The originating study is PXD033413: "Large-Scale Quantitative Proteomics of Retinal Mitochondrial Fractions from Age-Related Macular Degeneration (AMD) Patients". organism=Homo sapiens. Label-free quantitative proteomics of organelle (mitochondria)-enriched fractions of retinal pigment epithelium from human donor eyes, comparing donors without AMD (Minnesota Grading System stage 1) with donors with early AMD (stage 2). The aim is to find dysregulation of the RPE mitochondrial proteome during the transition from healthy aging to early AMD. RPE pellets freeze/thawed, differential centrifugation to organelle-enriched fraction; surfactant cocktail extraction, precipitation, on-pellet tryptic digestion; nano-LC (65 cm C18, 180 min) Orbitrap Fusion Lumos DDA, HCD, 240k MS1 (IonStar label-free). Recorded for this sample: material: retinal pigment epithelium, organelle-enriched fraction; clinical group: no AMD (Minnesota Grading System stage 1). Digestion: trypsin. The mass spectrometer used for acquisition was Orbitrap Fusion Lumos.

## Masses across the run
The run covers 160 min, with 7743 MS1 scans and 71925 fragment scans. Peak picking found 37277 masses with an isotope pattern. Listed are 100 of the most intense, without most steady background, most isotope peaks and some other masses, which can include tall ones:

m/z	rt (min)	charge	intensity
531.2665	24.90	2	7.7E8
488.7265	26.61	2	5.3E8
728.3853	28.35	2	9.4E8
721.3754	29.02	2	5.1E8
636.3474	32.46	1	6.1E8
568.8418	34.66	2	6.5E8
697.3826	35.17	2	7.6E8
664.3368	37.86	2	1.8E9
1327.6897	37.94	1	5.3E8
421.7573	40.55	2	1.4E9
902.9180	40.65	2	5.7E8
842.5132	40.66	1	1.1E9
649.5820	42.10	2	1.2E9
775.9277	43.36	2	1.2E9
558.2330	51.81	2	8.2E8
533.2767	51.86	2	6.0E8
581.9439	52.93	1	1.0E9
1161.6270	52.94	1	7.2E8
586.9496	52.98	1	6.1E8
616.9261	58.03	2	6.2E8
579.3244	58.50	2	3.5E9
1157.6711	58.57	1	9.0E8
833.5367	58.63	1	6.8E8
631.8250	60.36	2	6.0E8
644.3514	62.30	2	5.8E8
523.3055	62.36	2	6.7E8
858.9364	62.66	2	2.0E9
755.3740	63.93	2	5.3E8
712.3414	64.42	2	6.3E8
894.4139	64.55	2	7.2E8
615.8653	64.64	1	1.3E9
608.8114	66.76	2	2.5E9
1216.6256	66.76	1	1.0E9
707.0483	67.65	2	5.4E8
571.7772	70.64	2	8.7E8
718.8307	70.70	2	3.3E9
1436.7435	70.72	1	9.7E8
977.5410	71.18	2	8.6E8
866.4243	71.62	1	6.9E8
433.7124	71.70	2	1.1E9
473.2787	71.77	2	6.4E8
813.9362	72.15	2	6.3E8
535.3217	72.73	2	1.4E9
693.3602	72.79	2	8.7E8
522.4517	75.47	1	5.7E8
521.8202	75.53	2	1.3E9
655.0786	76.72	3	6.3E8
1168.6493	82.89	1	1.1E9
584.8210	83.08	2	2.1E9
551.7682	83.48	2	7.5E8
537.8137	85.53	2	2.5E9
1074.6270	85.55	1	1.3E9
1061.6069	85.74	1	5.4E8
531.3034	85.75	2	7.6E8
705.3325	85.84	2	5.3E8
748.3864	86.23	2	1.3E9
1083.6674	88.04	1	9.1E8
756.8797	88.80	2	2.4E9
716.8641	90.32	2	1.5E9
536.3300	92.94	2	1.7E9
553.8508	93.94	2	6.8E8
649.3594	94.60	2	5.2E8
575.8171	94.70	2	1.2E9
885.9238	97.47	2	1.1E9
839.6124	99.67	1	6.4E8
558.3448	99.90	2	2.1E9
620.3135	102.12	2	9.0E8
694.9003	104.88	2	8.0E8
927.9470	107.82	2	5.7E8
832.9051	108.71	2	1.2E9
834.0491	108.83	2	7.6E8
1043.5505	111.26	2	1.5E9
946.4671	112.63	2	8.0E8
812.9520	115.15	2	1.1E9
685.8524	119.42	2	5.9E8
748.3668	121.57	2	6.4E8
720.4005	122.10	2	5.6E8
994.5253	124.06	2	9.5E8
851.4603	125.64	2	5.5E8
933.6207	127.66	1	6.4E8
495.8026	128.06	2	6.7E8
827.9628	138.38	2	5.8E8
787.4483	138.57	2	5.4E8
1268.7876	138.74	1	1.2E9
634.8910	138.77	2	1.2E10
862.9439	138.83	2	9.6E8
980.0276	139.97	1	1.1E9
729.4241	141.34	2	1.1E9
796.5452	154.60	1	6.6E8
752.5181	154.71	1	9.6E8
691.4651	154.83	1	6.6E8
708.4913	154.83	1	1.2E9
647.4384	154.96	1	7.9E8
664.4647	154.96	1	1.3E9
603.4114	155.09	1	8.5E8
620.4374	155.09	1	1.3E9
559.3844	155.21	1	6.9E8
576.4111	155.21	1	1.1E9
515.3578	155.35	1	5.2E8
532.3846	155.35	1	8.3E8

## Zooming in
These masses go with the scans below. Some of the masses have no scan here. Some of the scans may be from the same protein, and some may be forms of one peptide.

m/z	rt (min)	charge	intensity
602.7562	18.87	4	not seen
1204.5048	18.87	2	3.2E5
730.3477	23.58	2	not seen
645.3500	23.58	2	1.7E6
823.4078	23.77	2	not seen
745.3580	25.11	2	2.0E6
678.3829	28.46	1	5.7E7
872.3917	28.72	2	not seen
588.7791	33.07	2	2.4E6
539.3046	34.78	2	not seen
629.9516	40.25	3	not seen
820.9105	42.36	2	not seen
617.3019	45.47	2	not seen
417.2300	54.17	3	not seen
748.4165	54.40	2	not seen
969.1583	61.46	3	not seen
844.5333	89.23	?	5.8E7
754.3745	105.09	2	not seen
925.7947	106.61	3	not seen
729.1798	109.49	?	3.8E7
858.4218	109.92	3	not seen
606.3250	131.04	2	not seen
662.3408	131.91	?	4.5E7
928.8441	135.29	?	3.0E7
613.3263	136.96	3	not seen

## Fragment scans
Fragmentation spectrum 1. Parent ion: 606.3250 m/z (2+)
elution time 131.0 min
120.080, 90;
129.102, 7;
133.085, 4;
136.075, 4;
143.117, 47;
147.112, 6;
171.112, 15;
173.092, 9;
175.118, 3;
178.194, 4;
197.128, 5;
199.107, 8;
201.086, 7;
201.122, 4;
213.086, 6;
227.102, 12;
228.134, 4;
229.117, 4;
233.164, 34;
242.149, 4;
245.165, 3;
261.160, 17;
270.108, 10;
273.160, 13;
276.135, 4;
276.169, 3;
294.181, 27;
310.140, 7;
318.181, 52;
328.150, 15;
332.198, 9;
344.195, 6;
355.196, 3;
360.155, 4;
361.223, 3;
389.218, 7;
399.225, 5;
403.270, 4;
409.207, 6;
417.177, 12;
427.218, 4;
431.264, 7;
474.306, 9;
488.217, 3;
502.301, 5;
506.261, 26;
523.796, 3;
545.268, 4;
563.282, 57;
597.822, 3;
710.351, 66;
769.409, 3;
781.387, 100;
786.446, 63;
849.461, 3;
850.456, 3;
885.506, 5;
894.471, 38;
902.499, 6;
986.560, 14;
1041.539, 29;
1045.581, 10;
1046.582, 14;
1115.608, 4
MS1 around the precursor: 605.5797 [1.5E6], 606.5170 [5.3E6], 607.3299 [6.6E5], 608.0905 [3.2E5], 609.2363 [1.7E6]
Best match: GIFLAFGPDFK, near certain
Protein: Glycerophosphocholine cholinephosphodiesterase ENPP6 (ENPP6, Q6UWR7)
Matched peaks:
ion	m/z
imm(F)	120.08
y1-H2O	129.10
a2	143.12
y1	147.11
b2	171.11
PD internal	213.09
IF-CO internal	233.16
IF internal	261.16
GPD internal	270.11
AFG internal	276.14
y2-H2O	276.17
y2	294.18
b3	318.18
FLA internal	332.20
PDF internal	360.16
LAFG internal	389.22
a4	403.27
y3	409.21
FGPD internal	417.18
b4	431.26
a5	474.31
b5	502.30
y4	506.26
y5-H2O	545.27
y5	563.28
y6	710.35
y7	781.39
y8	894.47
y9	1041.54

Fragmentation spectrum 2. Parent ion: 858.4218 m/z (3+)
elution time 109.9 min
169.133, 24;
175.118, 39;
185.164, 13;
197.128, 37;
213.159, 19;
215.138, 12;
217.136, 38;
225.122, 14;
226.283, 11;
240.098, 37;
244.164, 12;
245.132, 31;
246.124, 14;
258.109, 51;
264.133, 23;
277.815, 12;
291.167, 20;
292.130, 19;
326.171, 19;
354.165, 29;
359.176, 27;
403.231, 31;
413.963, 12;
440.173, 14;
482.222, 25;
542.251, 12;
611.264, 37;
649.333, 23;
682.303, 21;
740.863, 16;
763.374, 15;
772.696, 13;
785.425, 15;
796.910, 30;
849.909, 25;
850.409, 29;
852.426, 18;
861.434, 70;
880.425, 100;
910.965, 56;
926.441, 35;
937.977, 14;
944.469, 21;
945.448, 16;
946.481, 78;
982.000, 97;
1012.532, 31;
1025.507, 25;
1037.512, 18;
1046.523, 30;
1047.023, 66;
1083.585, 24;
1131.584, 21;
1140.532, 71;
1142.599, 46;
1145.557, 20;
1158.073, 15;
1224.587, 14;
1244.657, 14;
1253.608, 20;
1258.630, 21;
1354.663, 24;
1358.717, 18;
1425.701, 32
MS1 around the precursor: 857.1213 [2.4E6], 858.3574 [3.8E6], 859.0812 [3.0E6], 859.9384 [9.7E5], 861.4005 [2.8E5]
Best match: [-18.0106]-EIEQEAAVELSQLRDPQHDLDR, likely
Protein: Cytochrome b-c1 complex subunit Rieske, mitochondrial (UQCRFS1, P47985), if the peptide is right
Matched peaks:
ion	m/z
y1	175.12
a2	197.13
b2	225.12
EQ-H2O internal	240.10
EQ internal	258.11
a3	326.17
b3	354.17
y3	403.23
b4	482.22
b5	611.26
b6	682.30
y13++	796.91
y14++	861.43
y7	880.43
y15++	910.97
y16-NH3++	937.98
y16++	946.48
y17++	982.00
y18-H2O++	1037.51
y18++	1046.52
y18++ iso1	1047.02

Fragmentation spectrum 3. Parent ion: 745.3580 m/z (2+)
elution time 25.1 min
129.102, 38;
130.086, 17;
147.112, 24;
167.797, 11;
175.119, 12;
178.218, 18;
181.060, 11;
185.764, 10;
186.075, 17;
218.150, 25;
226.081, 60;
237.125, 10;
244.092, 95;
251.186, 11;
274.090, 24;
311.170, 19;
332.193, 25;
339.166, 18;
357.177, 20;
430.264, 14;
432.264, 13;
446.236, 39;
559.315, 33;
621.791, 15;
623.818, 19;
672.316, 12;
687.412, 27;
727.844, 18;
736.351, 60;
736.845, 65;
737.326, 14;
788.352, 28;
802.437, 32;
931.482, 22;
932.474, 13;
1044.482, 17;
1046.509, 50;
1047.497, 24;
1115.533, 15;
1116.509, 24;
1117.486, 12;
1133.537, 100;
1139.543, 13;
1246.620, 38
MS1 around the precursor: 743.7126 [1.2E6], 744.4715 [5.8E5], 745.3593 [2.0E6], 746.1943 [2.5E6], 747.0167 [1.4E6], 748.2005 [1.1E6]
Best match: ENLSDEDKLNNAK, near certain
Protein: Plastin-1 (PLS1, Q14651)
Matched peaks:
ion	m/z
y1-H2O	129.10
y1-NH3	130.09
y1	147.11
y2	218.15
b2-H2O	226.08
b2	244.09
y3	332.19
b3-H2O	339.17
b3	357.18
y4	446.24
y5	559.32
y11++	623.82
b12++	672.32
y6	687.41
precursor-H2O++	736.35
precursor-NH3++	736.85
y7	802.44
y8	931.48
b9	1044.48
y9	1046.51
y10-H2O	1115.53
y10-NH3	1116.51
y10	1133.54
y11	1246.62

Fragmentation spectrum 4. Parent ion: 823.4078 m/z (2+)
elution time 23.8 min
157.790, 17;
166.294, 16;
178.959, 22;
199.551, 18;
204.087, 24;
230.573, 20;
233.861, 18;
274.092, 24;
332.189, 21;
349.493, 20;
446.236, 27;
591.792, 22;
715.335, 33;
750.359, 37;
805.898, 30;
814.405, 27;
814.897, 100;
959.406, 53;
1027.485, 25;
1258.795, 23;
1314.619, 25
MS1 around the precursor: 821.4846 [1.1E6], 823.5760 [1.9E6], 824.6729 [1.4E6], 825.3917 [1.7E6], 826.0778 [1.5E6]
Relative to scan 3, this peptide measures about 156.10 Da heavier. Shared peaks include that scan's y3 and y4. Shifted by that mass, divided by the ion's charge: that scan's b12++ to 750.36 (b13++ here).
Best match: RENLSDEDKLNNAK, very likely
Protein: Plastin-1 (PLS1, Q14651)
Matched peaks:
ion	m/z
y3	332.19
y4	446.24
b10-H2O++	591.79
b6	715.34
b13++	750.36
precursor-H2O++	814.41
precursor-NH3++	814.90
b8	959.41
b11	1314.62

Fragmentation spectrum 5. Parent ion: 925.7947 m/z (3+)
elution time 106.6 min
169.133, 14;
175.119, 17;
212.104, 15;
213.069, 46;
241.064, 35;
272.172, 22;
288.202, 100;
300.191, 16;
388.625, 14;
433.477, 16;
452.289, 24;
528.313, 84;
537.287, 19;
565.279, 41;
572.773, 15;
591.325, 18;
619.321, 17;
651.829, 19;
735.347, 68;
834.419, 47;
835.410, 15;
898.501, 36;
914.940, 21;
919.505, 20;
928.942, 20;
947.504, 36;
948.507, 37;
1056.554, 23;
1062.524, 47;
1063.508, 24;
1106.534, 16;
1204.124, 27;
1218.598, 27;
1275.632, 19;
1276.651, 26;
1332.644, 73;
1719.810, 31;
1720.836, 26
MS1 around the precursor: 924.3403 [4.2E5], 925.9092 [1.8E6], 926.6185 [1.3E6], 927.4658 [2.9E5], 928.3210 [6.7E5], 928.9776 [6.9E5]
Best match: C[+39.9949]PKPVIAAVHGGC[+57.0215]IGGGVDLVTAC[+57.0215]DIR, likely
Protein: Delta(3,5)-Delta(2,4)-dienoyl-CoA isomerase, mitochondrial (ECH1, Q13011), if the peptide is right
Matched peaks:
ion	m/z
y1	175.12
a2	213.07
b2	241.06
y2	288.20
PVIAA internal	452.29
a5	537.29
b5	565.28
y6	735.35
y7	834.42
b19++	914.94
b9	919.51
y18++	928.94
y8	947.50
y8 iso1	948.51
b10	1056.55
y9	1062.52
y24++	1204.12
y11	1218.60
y12	1275.63
y13	1332.64
y17	1719.81

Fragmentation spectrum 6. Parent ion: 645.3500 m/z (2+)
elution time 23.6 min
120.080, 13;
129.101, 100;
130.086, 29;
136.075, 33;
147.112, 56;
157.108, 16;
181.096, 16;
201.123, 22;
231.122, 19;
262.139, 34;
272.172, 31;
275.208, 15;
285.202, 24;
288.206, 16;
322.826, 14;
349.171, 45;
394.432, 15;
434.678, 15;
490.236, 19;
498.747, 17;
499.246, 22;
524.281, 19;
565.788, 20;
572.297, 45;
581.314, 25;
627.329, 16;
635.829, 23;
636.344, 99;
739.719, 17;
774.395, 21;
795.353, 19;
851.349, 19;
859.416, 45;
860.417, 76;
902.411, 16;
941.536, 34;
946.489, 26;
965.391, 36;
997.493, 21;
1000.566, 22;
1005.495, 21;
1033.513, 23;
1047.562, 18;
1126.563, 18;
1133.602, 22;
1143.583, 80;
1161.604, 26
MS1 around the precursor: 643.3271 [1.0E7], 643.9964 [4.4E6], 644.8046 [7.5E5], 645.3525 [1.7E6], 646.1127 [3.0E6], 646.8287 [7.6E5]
Best match: RKPIAGGGGFSDK, near certain
Protein: CD99 antigen-like protein 2 (CD99L2, Q8TCZ2)
Matched peaks:
ion	m/z
imm(F)	120.08
y1-H2O	129.10
y1-NH3	130.09
y1	147.11
y2	262.14
b2	285.20
y3	349.17
b12++	572.30
precursor-H2O++	636.34
y9	795.35
b10	941.54
y11	1005.50
b12-NH3	1126.56
y12	1133.60
b12	1143.58

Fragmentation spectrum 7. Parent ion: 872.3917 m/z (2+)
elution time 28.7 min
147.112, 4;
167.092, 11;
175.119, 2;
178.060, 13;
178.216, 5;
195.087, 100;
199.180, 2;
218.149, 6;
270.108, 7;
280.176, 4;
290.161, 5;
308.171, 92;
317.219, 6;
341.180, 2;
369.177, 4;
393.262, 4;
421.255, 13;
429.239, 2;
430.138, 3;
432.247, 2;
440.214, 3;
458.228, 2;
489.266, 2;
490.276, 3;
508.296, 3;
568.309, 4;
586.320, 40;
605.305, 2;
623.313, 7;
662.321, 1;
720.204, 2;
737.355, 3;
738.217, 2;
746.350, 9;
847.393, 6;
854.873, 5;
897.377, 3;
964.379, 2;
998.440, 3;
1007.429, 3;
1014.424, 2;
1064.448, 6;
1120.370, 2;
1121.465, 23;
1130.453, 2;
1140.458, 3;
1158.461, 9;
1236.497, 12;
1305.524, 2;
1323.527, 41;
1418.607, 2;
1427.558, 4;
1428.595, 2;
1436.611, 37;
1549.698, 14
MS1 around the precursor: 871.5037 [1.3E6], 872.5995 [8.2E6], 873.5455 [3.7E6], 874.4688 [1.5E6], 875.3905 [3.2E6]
Best match: GHIISDGGC[+57.0215]TC[+57.0215]PGDVAK, near certain
Protein: GMP reductase 1 (GMPR, P36959)
Matched peaks:
ion	m/z
y1	147.11
a2	167.09
b2	195.09
y2	218.15
PGD internal	270.11
a3	280.18
b3-H2O	290.16
b3	308.17
y3	317.22
b8++	369.18
a4	393.26
b4	421.26
C[+57.0215]PGD internal	430.14
y4	432.25
PGDVA internal	440.21
y5	489.27
b5-H2O	490.28
y6-H2O	568.31
y6	586.32
b6-H2O	605.31
b6	623.31
b7-H2O	662.32
b8	737.36
y7	746.35
y8	847.39
b9	897.38
b10	998.44
y9	1007.43
y10	1064.45
y11	1121.47
b11-H2O	1140.46
b11	1158.46
y12	1236.50
y13-H2O	1305.52
y13	1323.53
y14-H2O	1418.61
b14	1427.56
y14	1436.61
y15	1549.70

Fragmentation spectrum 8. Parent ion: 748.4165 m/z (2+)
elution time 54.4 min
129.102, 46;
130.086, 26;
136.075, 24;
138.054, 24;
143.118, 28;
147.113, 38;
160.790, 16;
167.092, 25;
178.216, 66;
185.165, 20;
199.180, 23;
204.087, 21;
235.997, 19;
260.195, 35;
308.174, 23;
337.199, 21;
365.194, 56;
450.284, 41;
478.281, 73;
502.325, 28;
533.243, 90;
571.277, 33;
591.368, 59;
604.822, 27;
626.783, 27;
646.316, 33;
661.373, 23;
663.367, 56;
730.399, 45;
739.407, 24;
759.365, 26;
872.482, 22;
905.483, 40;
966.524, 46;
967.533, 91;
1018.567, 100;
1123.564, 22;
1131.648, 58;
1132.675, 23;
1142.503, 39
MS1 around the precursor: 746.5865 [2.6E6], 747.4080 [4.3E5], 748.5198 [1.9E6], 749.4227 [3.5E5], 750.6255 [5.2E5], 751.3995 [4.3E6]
Best match: GIGHLLC[+57.0215]KDELLK, near certain
Protein: D-glutamate cyclase, mitochondrial (DGLUCY, Q7Z3D6)
Matched peaks:
ion	m/z
y1-H2O	129.10
y1-NH3	130.09
a2	143.12
y1	147.11
y2	260.20
IGH internal	308.17
a4	337.20
b4	365.19
a5	450.28
b5	478.28
y4	502.33
b6	591.37
y11++	663.37
precursor-H2O++	739.41
y7	905.48
y8	1018.57
b10	1123.56
y9	1131.65

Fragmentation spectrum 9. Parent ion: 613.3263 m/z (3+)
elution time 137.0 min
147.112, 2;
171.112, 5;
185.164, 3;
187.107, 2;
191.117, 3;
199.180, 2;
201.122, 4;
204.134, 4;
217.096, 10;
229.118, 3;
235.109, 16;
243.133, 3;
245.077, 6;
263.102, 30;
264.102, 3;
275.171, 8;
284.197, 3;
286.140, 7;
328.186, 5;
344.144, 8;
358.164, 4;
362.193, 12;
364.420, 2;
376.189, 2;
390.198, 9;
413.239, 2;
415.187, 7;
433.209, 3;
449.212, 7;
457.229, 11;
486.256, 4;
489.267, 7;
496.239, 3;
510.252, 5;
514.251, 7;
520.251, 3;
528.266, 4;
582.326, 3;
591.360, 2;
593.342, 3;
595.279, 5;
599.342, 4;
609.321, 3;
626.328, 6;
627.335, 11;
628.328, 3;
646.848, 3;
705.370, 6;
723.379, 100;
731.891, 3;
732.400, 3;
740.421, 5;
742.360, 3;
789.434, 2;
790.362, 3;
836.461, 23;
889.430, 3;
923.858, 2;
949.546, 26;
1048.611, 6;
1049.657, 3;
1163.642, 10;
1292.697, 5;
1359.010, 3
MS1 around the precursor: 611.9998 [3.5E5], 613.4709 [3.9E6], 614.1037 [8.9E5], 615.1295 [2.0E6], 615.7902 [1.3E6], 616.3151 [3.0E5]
Best match: FDLGLEDVLIPHVDAGK, near certain
Protein: Mannosyl-oligosaccharide 1,2-alpha-mannosidase IB (MAN1A2, O60476)
Matched peaks:
ion	m/z
y1	147.11
LG internal	171.11
y2-NH3	187.11
DL-CO internal	201.12
y2	204.13
DL internal	229.12
a2	235.11
LE internal	243.13
ED internal	245.08
b2	263.10
y3	275.17
LGL internal	284.20
DLG internal	286.14
DVL internal	328.19
EDV internal	344.14
y7++	362.19
b3	376.19
y4	390.20
LGLE internal	413.24
b4	433.21
PHVD internal	449.21
LEDV internal	457.23
y5	489.27
PHVDA internal	520.25
y11++	582.33
y6	626.33
y12++	646.85
y7-H2O	705.37
y7	723.38
y14++	731.89
b7	790.36
y8	836.46
b8	889.43
y9	949.55
y10	1048.61
y11	1163.64
y12	1292.70

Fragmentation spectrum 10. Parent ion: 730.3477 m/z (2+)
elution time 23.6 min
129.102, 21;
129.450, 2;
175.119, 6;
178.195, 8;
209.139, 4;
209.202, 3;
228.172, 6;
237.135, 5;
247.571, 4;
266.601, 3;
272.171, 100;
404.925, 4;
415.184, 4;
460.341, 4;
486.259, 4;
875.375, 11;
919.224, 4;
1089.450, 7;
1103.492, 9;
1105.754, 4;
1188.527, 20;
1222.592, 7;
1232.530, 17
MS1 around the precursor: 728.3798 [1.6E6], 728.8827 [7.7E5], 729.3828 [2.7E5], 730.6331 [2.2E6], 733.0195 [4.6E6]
Best match: VKEEVEEETDPR, near certain
Protein: Transient receptor potential cation channel subfamily M member 1 (TRPM1, Q7Z4N2)
Matched peaks:
ion	m/z
y1	175.12
b2	228.17
y2	272.17
b4	486.26
y7	875.38
y9	1103.49
b10	1188.53
y10	1232.53

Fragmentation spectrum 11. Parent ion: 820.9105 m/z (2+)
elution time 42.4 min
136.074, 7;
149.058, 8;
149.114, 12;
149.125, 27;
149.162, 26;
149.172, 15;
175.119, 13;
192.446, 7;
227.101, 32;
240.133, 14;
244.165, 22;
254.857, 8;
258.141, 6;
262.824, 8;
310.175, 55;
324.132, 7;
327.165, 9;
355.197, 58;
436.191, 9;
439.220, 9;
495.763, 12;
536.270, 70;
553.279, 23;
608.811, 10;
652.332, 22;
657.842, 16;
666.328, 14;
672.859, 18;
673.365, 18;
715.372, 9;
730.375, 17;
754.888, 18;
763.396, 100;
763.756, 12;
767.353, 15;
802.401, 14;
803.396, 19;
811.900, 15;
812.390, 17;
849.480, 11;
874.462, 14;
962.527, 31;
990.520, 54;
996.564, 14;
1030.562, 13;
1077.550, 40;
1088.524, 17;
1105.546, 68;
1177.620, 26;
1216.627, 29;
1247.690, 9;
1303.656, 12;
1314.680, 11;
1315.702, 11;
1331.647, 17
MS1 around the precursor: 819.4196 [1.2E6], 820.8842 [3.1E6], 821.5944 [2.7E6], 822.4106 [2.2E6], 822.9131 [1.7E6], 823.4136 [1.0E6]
Best match: DPNHFRPAGLPEKY, near certain
Protein: Serum amyloid A-1 protein (SAA1, P0DJI8) (or a close relative)
Matched peaks:
ion	m/z
imm(Y)	136.07
PE internal	227.10
y2	310.18
PEK internal	355.20
y3	439.22
y4	536.27
b10++	553.28
PNHFR internal	652.33
y11++	657.84
b12++	666.33
b13++	730.38
y13-NH3++	754.89
y13++	763.40
b6	767.35
precursor-H2O++	811.90
precursor-NH3++	812.39
y8	874.46
y9	1030.56
a10	1077.55
b10-NH3	1088.52
b10	1105.55
y10	1177.62
a12	1303.66
y11	1314.68
b12	1331.65

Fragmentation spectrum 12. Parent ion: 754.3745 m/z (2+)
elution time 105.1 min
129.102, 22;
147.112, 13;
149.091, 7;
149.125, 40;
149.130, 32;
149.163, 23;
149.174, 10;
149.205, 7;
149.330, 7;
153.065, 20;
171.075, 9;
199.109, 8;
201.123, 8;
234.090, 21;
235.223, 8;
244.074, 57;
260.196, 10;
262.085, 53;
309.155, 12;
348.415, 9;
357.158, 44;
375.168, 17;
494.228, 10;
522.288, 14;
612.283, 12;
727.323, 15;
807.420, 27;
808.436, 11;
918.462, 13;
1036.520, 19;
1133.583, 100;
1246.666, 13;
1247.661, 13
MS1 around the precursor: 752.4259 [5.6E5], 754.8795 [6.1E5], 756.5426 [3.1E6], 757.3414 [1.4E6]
Best match: C[+57.0215]TLPTQGIDDFLK, near certain
Protein: Cytochrome P450 4F11 (CYP4F11, Q9HBI6)
Matched peaks:
ion	m/z
y1-H2O	129.10
y1	147.11
PT internal	199.11
a2	234.09
b2-H2O	244.07
y2	260.20
b2	262.09
b3-H2O	357.16
b3	375.17
y4	522.29
y7	807.42
y8-NH3	918.46
y9	1036.52
y10	1133.58
y11	1246.67
y11 iso1	1247.66

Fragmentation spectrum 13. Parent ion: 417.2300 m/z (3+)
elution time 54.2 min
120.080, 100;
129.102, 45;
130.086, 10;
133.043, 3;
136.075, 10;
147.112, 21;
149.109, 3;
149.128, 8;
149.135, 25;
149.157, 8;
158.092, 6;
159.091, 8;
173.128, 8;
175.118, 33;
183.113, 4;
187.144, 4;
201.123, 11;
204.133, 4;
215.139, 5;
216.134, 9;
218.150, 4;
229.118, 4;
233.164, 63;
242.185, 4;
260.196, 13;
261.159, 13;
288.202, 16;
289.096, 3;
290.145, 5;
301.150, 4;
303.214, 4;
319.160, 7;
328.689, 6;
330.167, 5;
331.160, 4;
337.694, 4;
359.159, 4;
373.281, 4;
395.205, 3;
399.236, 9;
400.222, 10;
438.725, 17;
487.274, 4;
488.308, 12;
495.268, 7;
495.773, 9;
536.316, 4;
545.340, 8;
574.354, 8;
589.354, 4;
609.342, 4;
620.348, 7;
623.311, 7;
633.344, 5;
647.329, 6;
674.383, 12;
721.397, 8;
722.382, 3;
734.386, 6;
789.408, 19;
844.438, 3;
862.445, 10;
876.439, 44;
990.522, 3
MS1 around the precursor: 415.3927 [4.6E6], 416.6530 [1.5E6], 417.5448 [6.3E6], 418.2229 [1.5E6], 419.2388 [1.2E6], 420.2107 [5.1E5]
Best match: LFLSDEELKR, near certain
Protein: Transient receptor potential cation channel subfamily M member 1 (TRPM1, Q7Z4N2)
Matched peaks:
ion	m/z
imm(F)	120.08
y1-NH3	158.09
LS-CO internal	173.13
y1	175.12
LS-H2O internal	183.11
LS internal	201.12
a2	233.16
LK internal	242.19
b2	261.16
y2	303.21
y5-H2O++	328.69
y5++	337.69
y6++	395.21
y7++	438.73
y8++	495.27
y4	545.34
y5	674.38
y6	789.41
y7	876.44

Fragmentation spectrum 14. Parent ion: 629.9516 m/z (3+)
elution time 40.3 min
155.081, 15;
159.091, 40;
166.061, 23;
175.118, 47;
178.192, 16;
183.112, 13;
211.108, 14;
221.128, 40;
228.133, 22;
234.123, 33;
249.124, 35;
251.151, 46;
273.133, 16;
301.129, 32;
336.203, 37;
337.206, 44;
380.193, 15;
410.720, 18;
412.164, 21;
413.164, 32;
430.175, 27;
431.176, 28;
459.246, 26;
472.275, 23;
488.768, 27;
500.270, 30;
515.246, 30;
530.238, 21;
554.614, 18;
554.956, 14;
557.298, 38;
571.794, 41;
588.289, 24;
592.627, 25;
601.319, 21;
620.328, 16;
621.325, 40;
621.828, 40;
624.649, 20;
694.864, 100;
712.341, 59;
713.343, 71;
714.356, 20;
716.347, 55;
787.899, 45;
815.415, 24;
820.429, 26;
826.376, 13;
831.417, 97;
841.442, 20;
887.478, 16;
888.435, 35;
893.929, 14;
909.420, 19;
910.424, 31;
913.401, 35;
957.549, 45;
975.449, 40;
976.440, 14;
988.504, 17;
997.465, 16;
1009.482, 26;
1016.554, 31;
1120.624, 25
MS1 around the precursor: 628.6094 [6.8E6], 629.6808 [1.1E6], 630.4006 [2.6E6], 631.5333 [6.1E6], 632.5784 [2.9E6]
Best match: LHEFEEQC[+57.0215]VQEHFR, near certain
Protein: Transient receptor potential cation channel subfamily M member 1 (TRPM1, Q7Z4N2)
Matched peaks:
ion	m/z
y1	175.12
b2	251.15
b3	380.19
y3	459.25
y4	588.29
y5	716.35
y6	815.42
b7	913.40
y7	975.45

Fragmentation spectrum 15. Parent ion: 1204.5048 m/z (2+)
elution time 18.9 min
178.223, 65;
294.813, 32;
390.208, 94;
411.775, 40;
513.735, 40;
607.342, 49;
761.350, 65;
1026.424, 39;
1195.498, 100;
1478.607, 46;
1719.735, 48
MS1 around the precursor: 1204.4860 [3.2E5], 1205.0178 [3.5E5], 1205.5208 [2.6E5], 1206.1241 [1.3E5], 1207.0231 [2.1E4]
Best match: ENEDGKEKEEENTDANADAGSR, toss-up
Protein: Transient receptor potential cation channel subfamily M member 1 (TRPM1, Q7Z4N2), if the peptide is right
Matched peaks:
ion	m/z
y4	390.21
y8	761.35
precursor-H2O++	1195.50
y14	1478.61

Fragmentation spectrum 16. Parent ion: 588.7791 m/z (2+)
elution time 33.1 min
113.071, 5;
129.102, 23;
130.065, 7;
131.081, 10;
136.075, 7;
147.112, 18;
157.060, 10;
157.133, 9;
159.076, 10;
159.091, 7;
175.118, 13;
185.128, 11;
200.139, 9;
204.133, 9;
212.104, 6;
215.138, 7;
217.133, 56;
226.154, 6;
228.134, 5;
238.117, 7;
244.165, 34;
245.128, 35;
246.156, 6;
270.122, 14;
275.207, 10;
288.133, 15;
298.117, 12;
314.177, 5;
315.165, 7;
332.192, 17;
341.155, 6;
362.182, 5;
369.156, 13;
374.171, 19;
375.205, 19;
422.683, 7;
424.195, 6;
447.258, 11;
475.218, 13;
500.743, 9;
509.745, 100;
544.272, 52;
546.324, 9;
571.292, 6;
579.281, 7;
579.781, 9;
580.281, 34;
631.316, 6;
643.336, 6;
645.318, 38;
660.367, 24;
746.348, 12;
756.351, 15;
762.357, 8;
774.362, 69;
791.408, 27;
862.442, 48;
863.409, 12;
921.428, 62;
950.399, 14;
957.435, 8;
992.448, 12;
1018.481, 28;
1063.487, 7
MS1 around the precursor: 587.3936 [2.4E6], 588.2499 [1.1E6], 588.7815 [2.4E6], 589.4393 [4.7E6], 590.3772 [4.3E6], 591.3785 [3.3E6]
Best match: GTPFETPDQGK, near certain
Protein: ORM1-like protein 1 (ORMDL1, Q9P0S3) (or a close relative)
Matched peaks:
ion	m/z
y1-H2O	129.10
a2	131.08
y1	147.11
b2	159.08
y2	204.13
PF-CO internal	217.13
a3	228.13
b3-H2O	238.12
PF internal	245.13
y3-NH3	315.17
y3	332.19
PFE internal	374.17
TPFE internal	475.22
y9-H2O++	500.74
y9++	509.75
y5	544.27
y6	645.32
y7-H2O	756.35
y7	774.36
y8	921.43
y9	1018.48
Likely interfering peptide: EWAMNVGDKK (2+, m/z 589.29): y2 275.21, y4 447.26, y5 546.32, y6 660.37, y7 791.41, y8 862.44

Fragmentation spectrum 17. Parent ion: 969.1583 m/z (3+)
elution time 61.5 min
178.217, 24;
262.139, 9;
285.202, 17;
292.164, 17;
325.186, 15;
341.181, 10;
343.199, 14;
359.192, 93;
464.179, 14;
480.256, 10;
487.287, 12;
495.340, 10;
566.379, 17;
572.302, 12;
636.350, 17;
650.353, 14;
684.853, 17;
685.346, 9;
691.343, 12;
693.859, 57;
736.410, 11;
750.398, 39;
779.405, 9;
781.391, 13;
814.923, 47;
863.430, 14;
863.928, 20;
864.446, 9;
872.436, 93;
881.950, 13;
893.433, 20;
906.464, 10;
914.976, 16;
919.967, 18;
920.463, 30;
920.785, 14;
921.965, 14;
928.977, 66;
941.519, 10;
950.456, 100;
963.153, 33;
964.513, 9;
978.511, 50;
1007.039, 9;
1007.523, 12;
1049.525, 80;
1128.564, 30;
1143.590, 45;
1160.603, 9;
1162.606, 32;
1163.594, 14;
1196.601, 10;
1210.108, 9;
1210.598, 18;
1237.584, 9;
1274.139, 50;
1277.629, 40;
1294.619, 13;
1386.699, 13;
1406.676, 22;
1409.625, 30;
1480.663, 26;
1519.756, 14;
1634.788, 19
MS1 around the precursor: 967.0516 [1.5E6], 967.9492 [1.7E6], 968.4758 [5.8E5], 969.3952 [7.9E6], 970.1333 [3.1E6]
Against scan 6, this peptide measures about 1615.77 Da heavier. Shared peaks include scan 6's b2, b10, b12, b12++ and y2.
Best match: RKPIAGGGGFSDKDLEDIVGGGEYKPDK, near certain
Protein: CD99 antigen-like protein 2 (CD99L2, Q8TCZ2)
Matched peaks:
ion	m/z
y2	262.14
b2	285.20
YK internal	292.16
y3-H2O	341.18
y3	359.19
y4	487.29
b4	495.34
b5	566.38
b12++	572.30
b13++	636.35
y5	650.35
b14-H2O++	684.85
b14-NH3++	685.35
b14++	693.86
b15++	750.40
b16++	814.92
b17-H2O++	863.43
b17-NH3++	863.93
b17++	872.44
y16++	881.95
y8	893.43
b18-H2O++	919.97
b18-NH3++	920.46
b18++	928.98
b10	941.52
y9	950.46
precursor-H2O+++	963.15
b19++	978.51
y10	1049.53
b23++	1128.56
b12	1143.59
y11	1162.61
b24++	1210.11
b25++	1274.14
y12	1277.63
b14	1386.70
y13	1406.68
y14	1519.76
y15	1634.79

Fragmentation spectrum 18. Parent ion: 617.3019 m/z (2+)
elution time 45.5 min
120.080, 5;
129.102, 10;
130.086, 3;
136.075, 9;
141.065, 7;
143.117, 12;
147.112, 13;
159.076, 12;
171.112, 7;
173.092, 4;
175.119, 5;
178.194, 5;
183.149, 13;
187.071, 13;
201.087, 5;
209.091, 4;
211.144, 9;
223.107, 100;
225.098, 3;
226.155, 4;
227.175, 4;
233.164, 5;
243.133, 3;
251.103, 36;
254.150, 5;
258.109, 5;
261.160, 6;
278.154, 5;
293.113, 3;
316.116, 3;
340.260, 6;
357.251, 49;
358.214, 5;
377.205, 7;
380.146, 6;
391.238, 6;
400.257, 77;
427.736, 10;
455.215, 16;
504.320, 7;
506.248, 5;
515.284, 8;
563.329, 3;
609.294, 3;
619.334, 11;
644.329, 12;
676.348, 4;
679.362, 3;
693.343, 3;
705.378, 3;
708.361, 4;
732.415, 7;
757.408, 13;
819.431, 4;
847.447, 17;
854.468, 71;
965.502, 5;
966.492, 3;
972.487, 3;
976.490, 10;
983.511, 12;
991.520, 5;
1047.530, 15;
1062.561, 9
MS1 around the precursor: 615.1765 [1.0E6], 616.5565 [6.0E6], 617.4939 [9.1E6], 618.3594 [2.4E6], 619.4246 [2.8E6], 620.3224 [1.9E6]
Best match: SYEPLEDPGVK, near certain
Protein: Transaldolase (TALDO1, P37837)
Matched peaks:
ion	m/z
y1-H2O	129.10
y1-NH3	130.09
imm(Y)	136.08
y1	147.11
PL-CO internal	183.15
PL internal	211.14
a2	223.11
LE internal	243.13
b2	251.10
PGV internal	254.15
YE internal	293.11
b3	380.15
y4	400.26
y8++	427.74
PLED internal	455.22
y5	515.28
y6	644.33
y7	757.41
y8	854.47
y9-H2O	965.50
y9-NH3	966.49
y9	983.51
Likely interfering peptide: GEAEDILETEK (2+, m/z 617.29): b2 187.07, b3 258.11, y3 377.21, y4 506.25, y5 619.33, y6 732.42, y7 847.45, y8 976.49, y9 1047.53

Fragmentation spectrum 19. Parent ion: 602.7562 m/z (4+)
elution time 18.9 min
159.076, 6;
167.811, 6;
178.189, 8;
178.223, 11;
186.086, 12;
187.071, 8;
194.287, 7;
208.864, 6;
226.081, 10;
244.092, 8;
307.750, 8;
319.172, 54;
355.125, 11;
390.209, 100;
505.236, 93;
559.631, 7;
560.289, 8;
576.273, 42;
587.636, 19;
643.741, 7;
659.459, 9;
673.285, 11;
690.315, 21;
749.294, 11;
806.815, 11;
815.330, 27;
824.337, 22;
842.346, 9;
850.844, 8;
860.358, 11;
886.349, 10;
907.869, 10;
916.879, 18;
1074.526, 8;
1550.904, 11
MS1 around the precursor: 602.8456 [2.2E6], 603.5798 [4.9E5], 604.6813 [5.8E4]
Best match: ENEDGKEKEEENTDANADAGSR, very likely
Protein: Transient receptor potential cation channel subfamily M member 1 (TRPM1, Q7Z4N2)
Matched peaks:
ion	m/z
DA-CO internal	159.08
AN internal	186.09
DA internal	187.07
b2-H2O	226.08
b2	244.09
y3	319.17
b3-H2O	355.13
y4	390.21
y5	505.24
y6	576.27
b6	673.29
y7	690.32
b14-H2O++	815.33
b14++	824.34
b15-H2O++	850.84
b16-H2O++	907.87
b16++	916.88

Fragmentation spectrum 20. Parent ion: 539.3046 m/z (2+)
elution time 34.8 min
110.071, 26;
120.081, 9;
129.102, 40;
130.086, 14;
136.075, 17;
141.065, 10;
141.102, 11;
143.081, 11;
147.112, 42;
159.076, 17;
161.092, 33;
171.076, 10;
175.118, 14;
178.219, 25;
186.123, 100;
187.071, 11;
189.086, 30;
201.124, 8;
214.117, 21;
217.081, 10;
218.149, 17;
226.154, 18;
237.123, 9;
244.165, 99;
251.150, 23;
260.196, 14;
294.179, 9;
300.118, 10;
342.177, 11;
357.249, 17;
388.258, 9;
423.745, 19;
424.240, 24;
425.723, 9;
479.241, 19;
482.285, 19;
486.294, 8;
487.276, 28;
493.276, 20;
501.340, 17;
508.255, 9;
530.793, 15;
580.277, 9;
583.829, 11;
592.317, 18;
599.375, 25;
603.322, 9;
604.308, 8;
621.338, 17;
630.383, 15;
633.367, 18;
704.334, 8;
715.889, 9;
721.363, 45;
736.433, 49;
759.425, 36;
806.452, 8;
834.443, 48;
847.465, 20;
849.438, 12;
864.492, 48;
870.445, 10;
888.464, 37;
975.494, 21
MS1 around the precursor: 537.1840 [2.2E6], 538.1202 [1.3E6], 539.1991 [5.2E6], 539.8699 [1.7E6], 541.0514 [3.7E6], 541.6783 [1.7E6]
Best match: NVQHLELPK, near certain
Protein: Multiple PDZ domain protein (MPDZ, O75970)
Matched peaks:
ion	m/z
imm(H)	110.07
y1-H2O	129.10
y1-NH3	130.09
y1	147.11
a2	186.12
b2	214.12
y2-H2O	226.15
y2	244.17
HL internal	251.15
b3	342.18
y3	357.25
y7-H2O++	423.75
y7-NH3++	424.24
b4	479.24
y8++	482.29
y4	486.29
HLEL internal	493.28
precursor-NH3++	530.79
b5	592.32
y5	599.38
b6-NH3	704.33
b6	721.36
y6	736.43
a7	806.45
b7	834.44
y7-NH3	847.47
y7	864.49

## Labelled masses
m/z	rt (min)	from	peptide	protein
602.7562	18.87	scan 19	ENEDGKEKEEENTDANADAGSR	TRPM1
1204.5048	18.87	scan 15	ENEDGKEKEEENTDANADAGSR (uncertain)	TRPM1, if the peptide is right
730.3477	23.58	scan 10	VKEEVEEETDPR	TRPM1
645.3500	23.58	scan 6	RKPIAGGGGFSDK	CD99L2
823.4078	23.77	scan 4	RENLSDEDKLNNAK	PLS1
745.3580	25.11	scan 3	ENLSDEDKLNNAK	PLS1
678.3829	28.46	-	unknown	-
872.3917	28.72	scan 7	GHIISDGGC[+57.0215]TC[+57.0215]PGDVAK	GMPR
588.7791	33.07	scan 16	GTPFETPDQGK	ORMDL1 (or a close relative)
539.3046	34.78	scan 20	NVQHLELPK	MPDZ
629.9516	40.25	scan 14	LHEFEEQC[+57.0215]VQEHFR	TRPM1
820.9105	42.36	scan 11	DPNHFRPAGLPEKY	SAA1 (or a close relative)
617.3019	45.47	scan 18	SYEPLEDPGVK	TALDO1
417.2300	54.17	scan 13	LFLSDEELKR	TRPM1
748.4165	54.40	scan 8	GIGHLLC[+57.0215]KDELLK	DGLUCY
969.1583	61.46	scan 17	RKPIAGGGGFSDKDLEDIVGGGEYKPDK	CD99L2
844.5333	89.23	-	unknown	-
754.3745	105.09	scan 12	C[+57.0215]TLPTQGIDDFLK	CYP4F11
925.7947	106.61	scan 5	C[+39.9949]PKPVIAAVHGGC[+57.0215]IGGGVDLVTAC[+57.0215]DIR (uncertain)	ECH1, if the peptide is right
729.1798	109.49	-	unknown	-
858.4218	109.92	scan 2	[-18.0106]-EIEQEAAVELSQLRDPQHDLDR (uncertain)	UQCRFS1, if the peptide is right
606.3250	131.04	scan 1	GIFLAFGPDFK	ENPP6
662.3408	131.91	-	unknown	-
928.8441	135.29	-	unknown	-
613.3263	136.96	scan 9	FDLGLEDVLIPHVDAGK	MAN1A2

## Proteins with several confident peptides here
- Scans 3 and 4: 2 peptides of Plastin-1 (PLS1, Q14651). These scans cover residues 572-585 of its 629 residues.
- Scans 6 and 17: 2 peptides of CD99 antigen-like protein 2 (CD99L2, Q8TCZ2). These scans cover residues 136-163 of its 262 residues.
- Scans 10, 13, 14 and 19: 4 peptides of Transient receptor potential cation channel subfamily M member 1 (TRPM1, Q7Z4N2). These scans cover residues 439-450, 779-800 and 1145-1168 of its 1603 residues. Scan 15 may belong here too.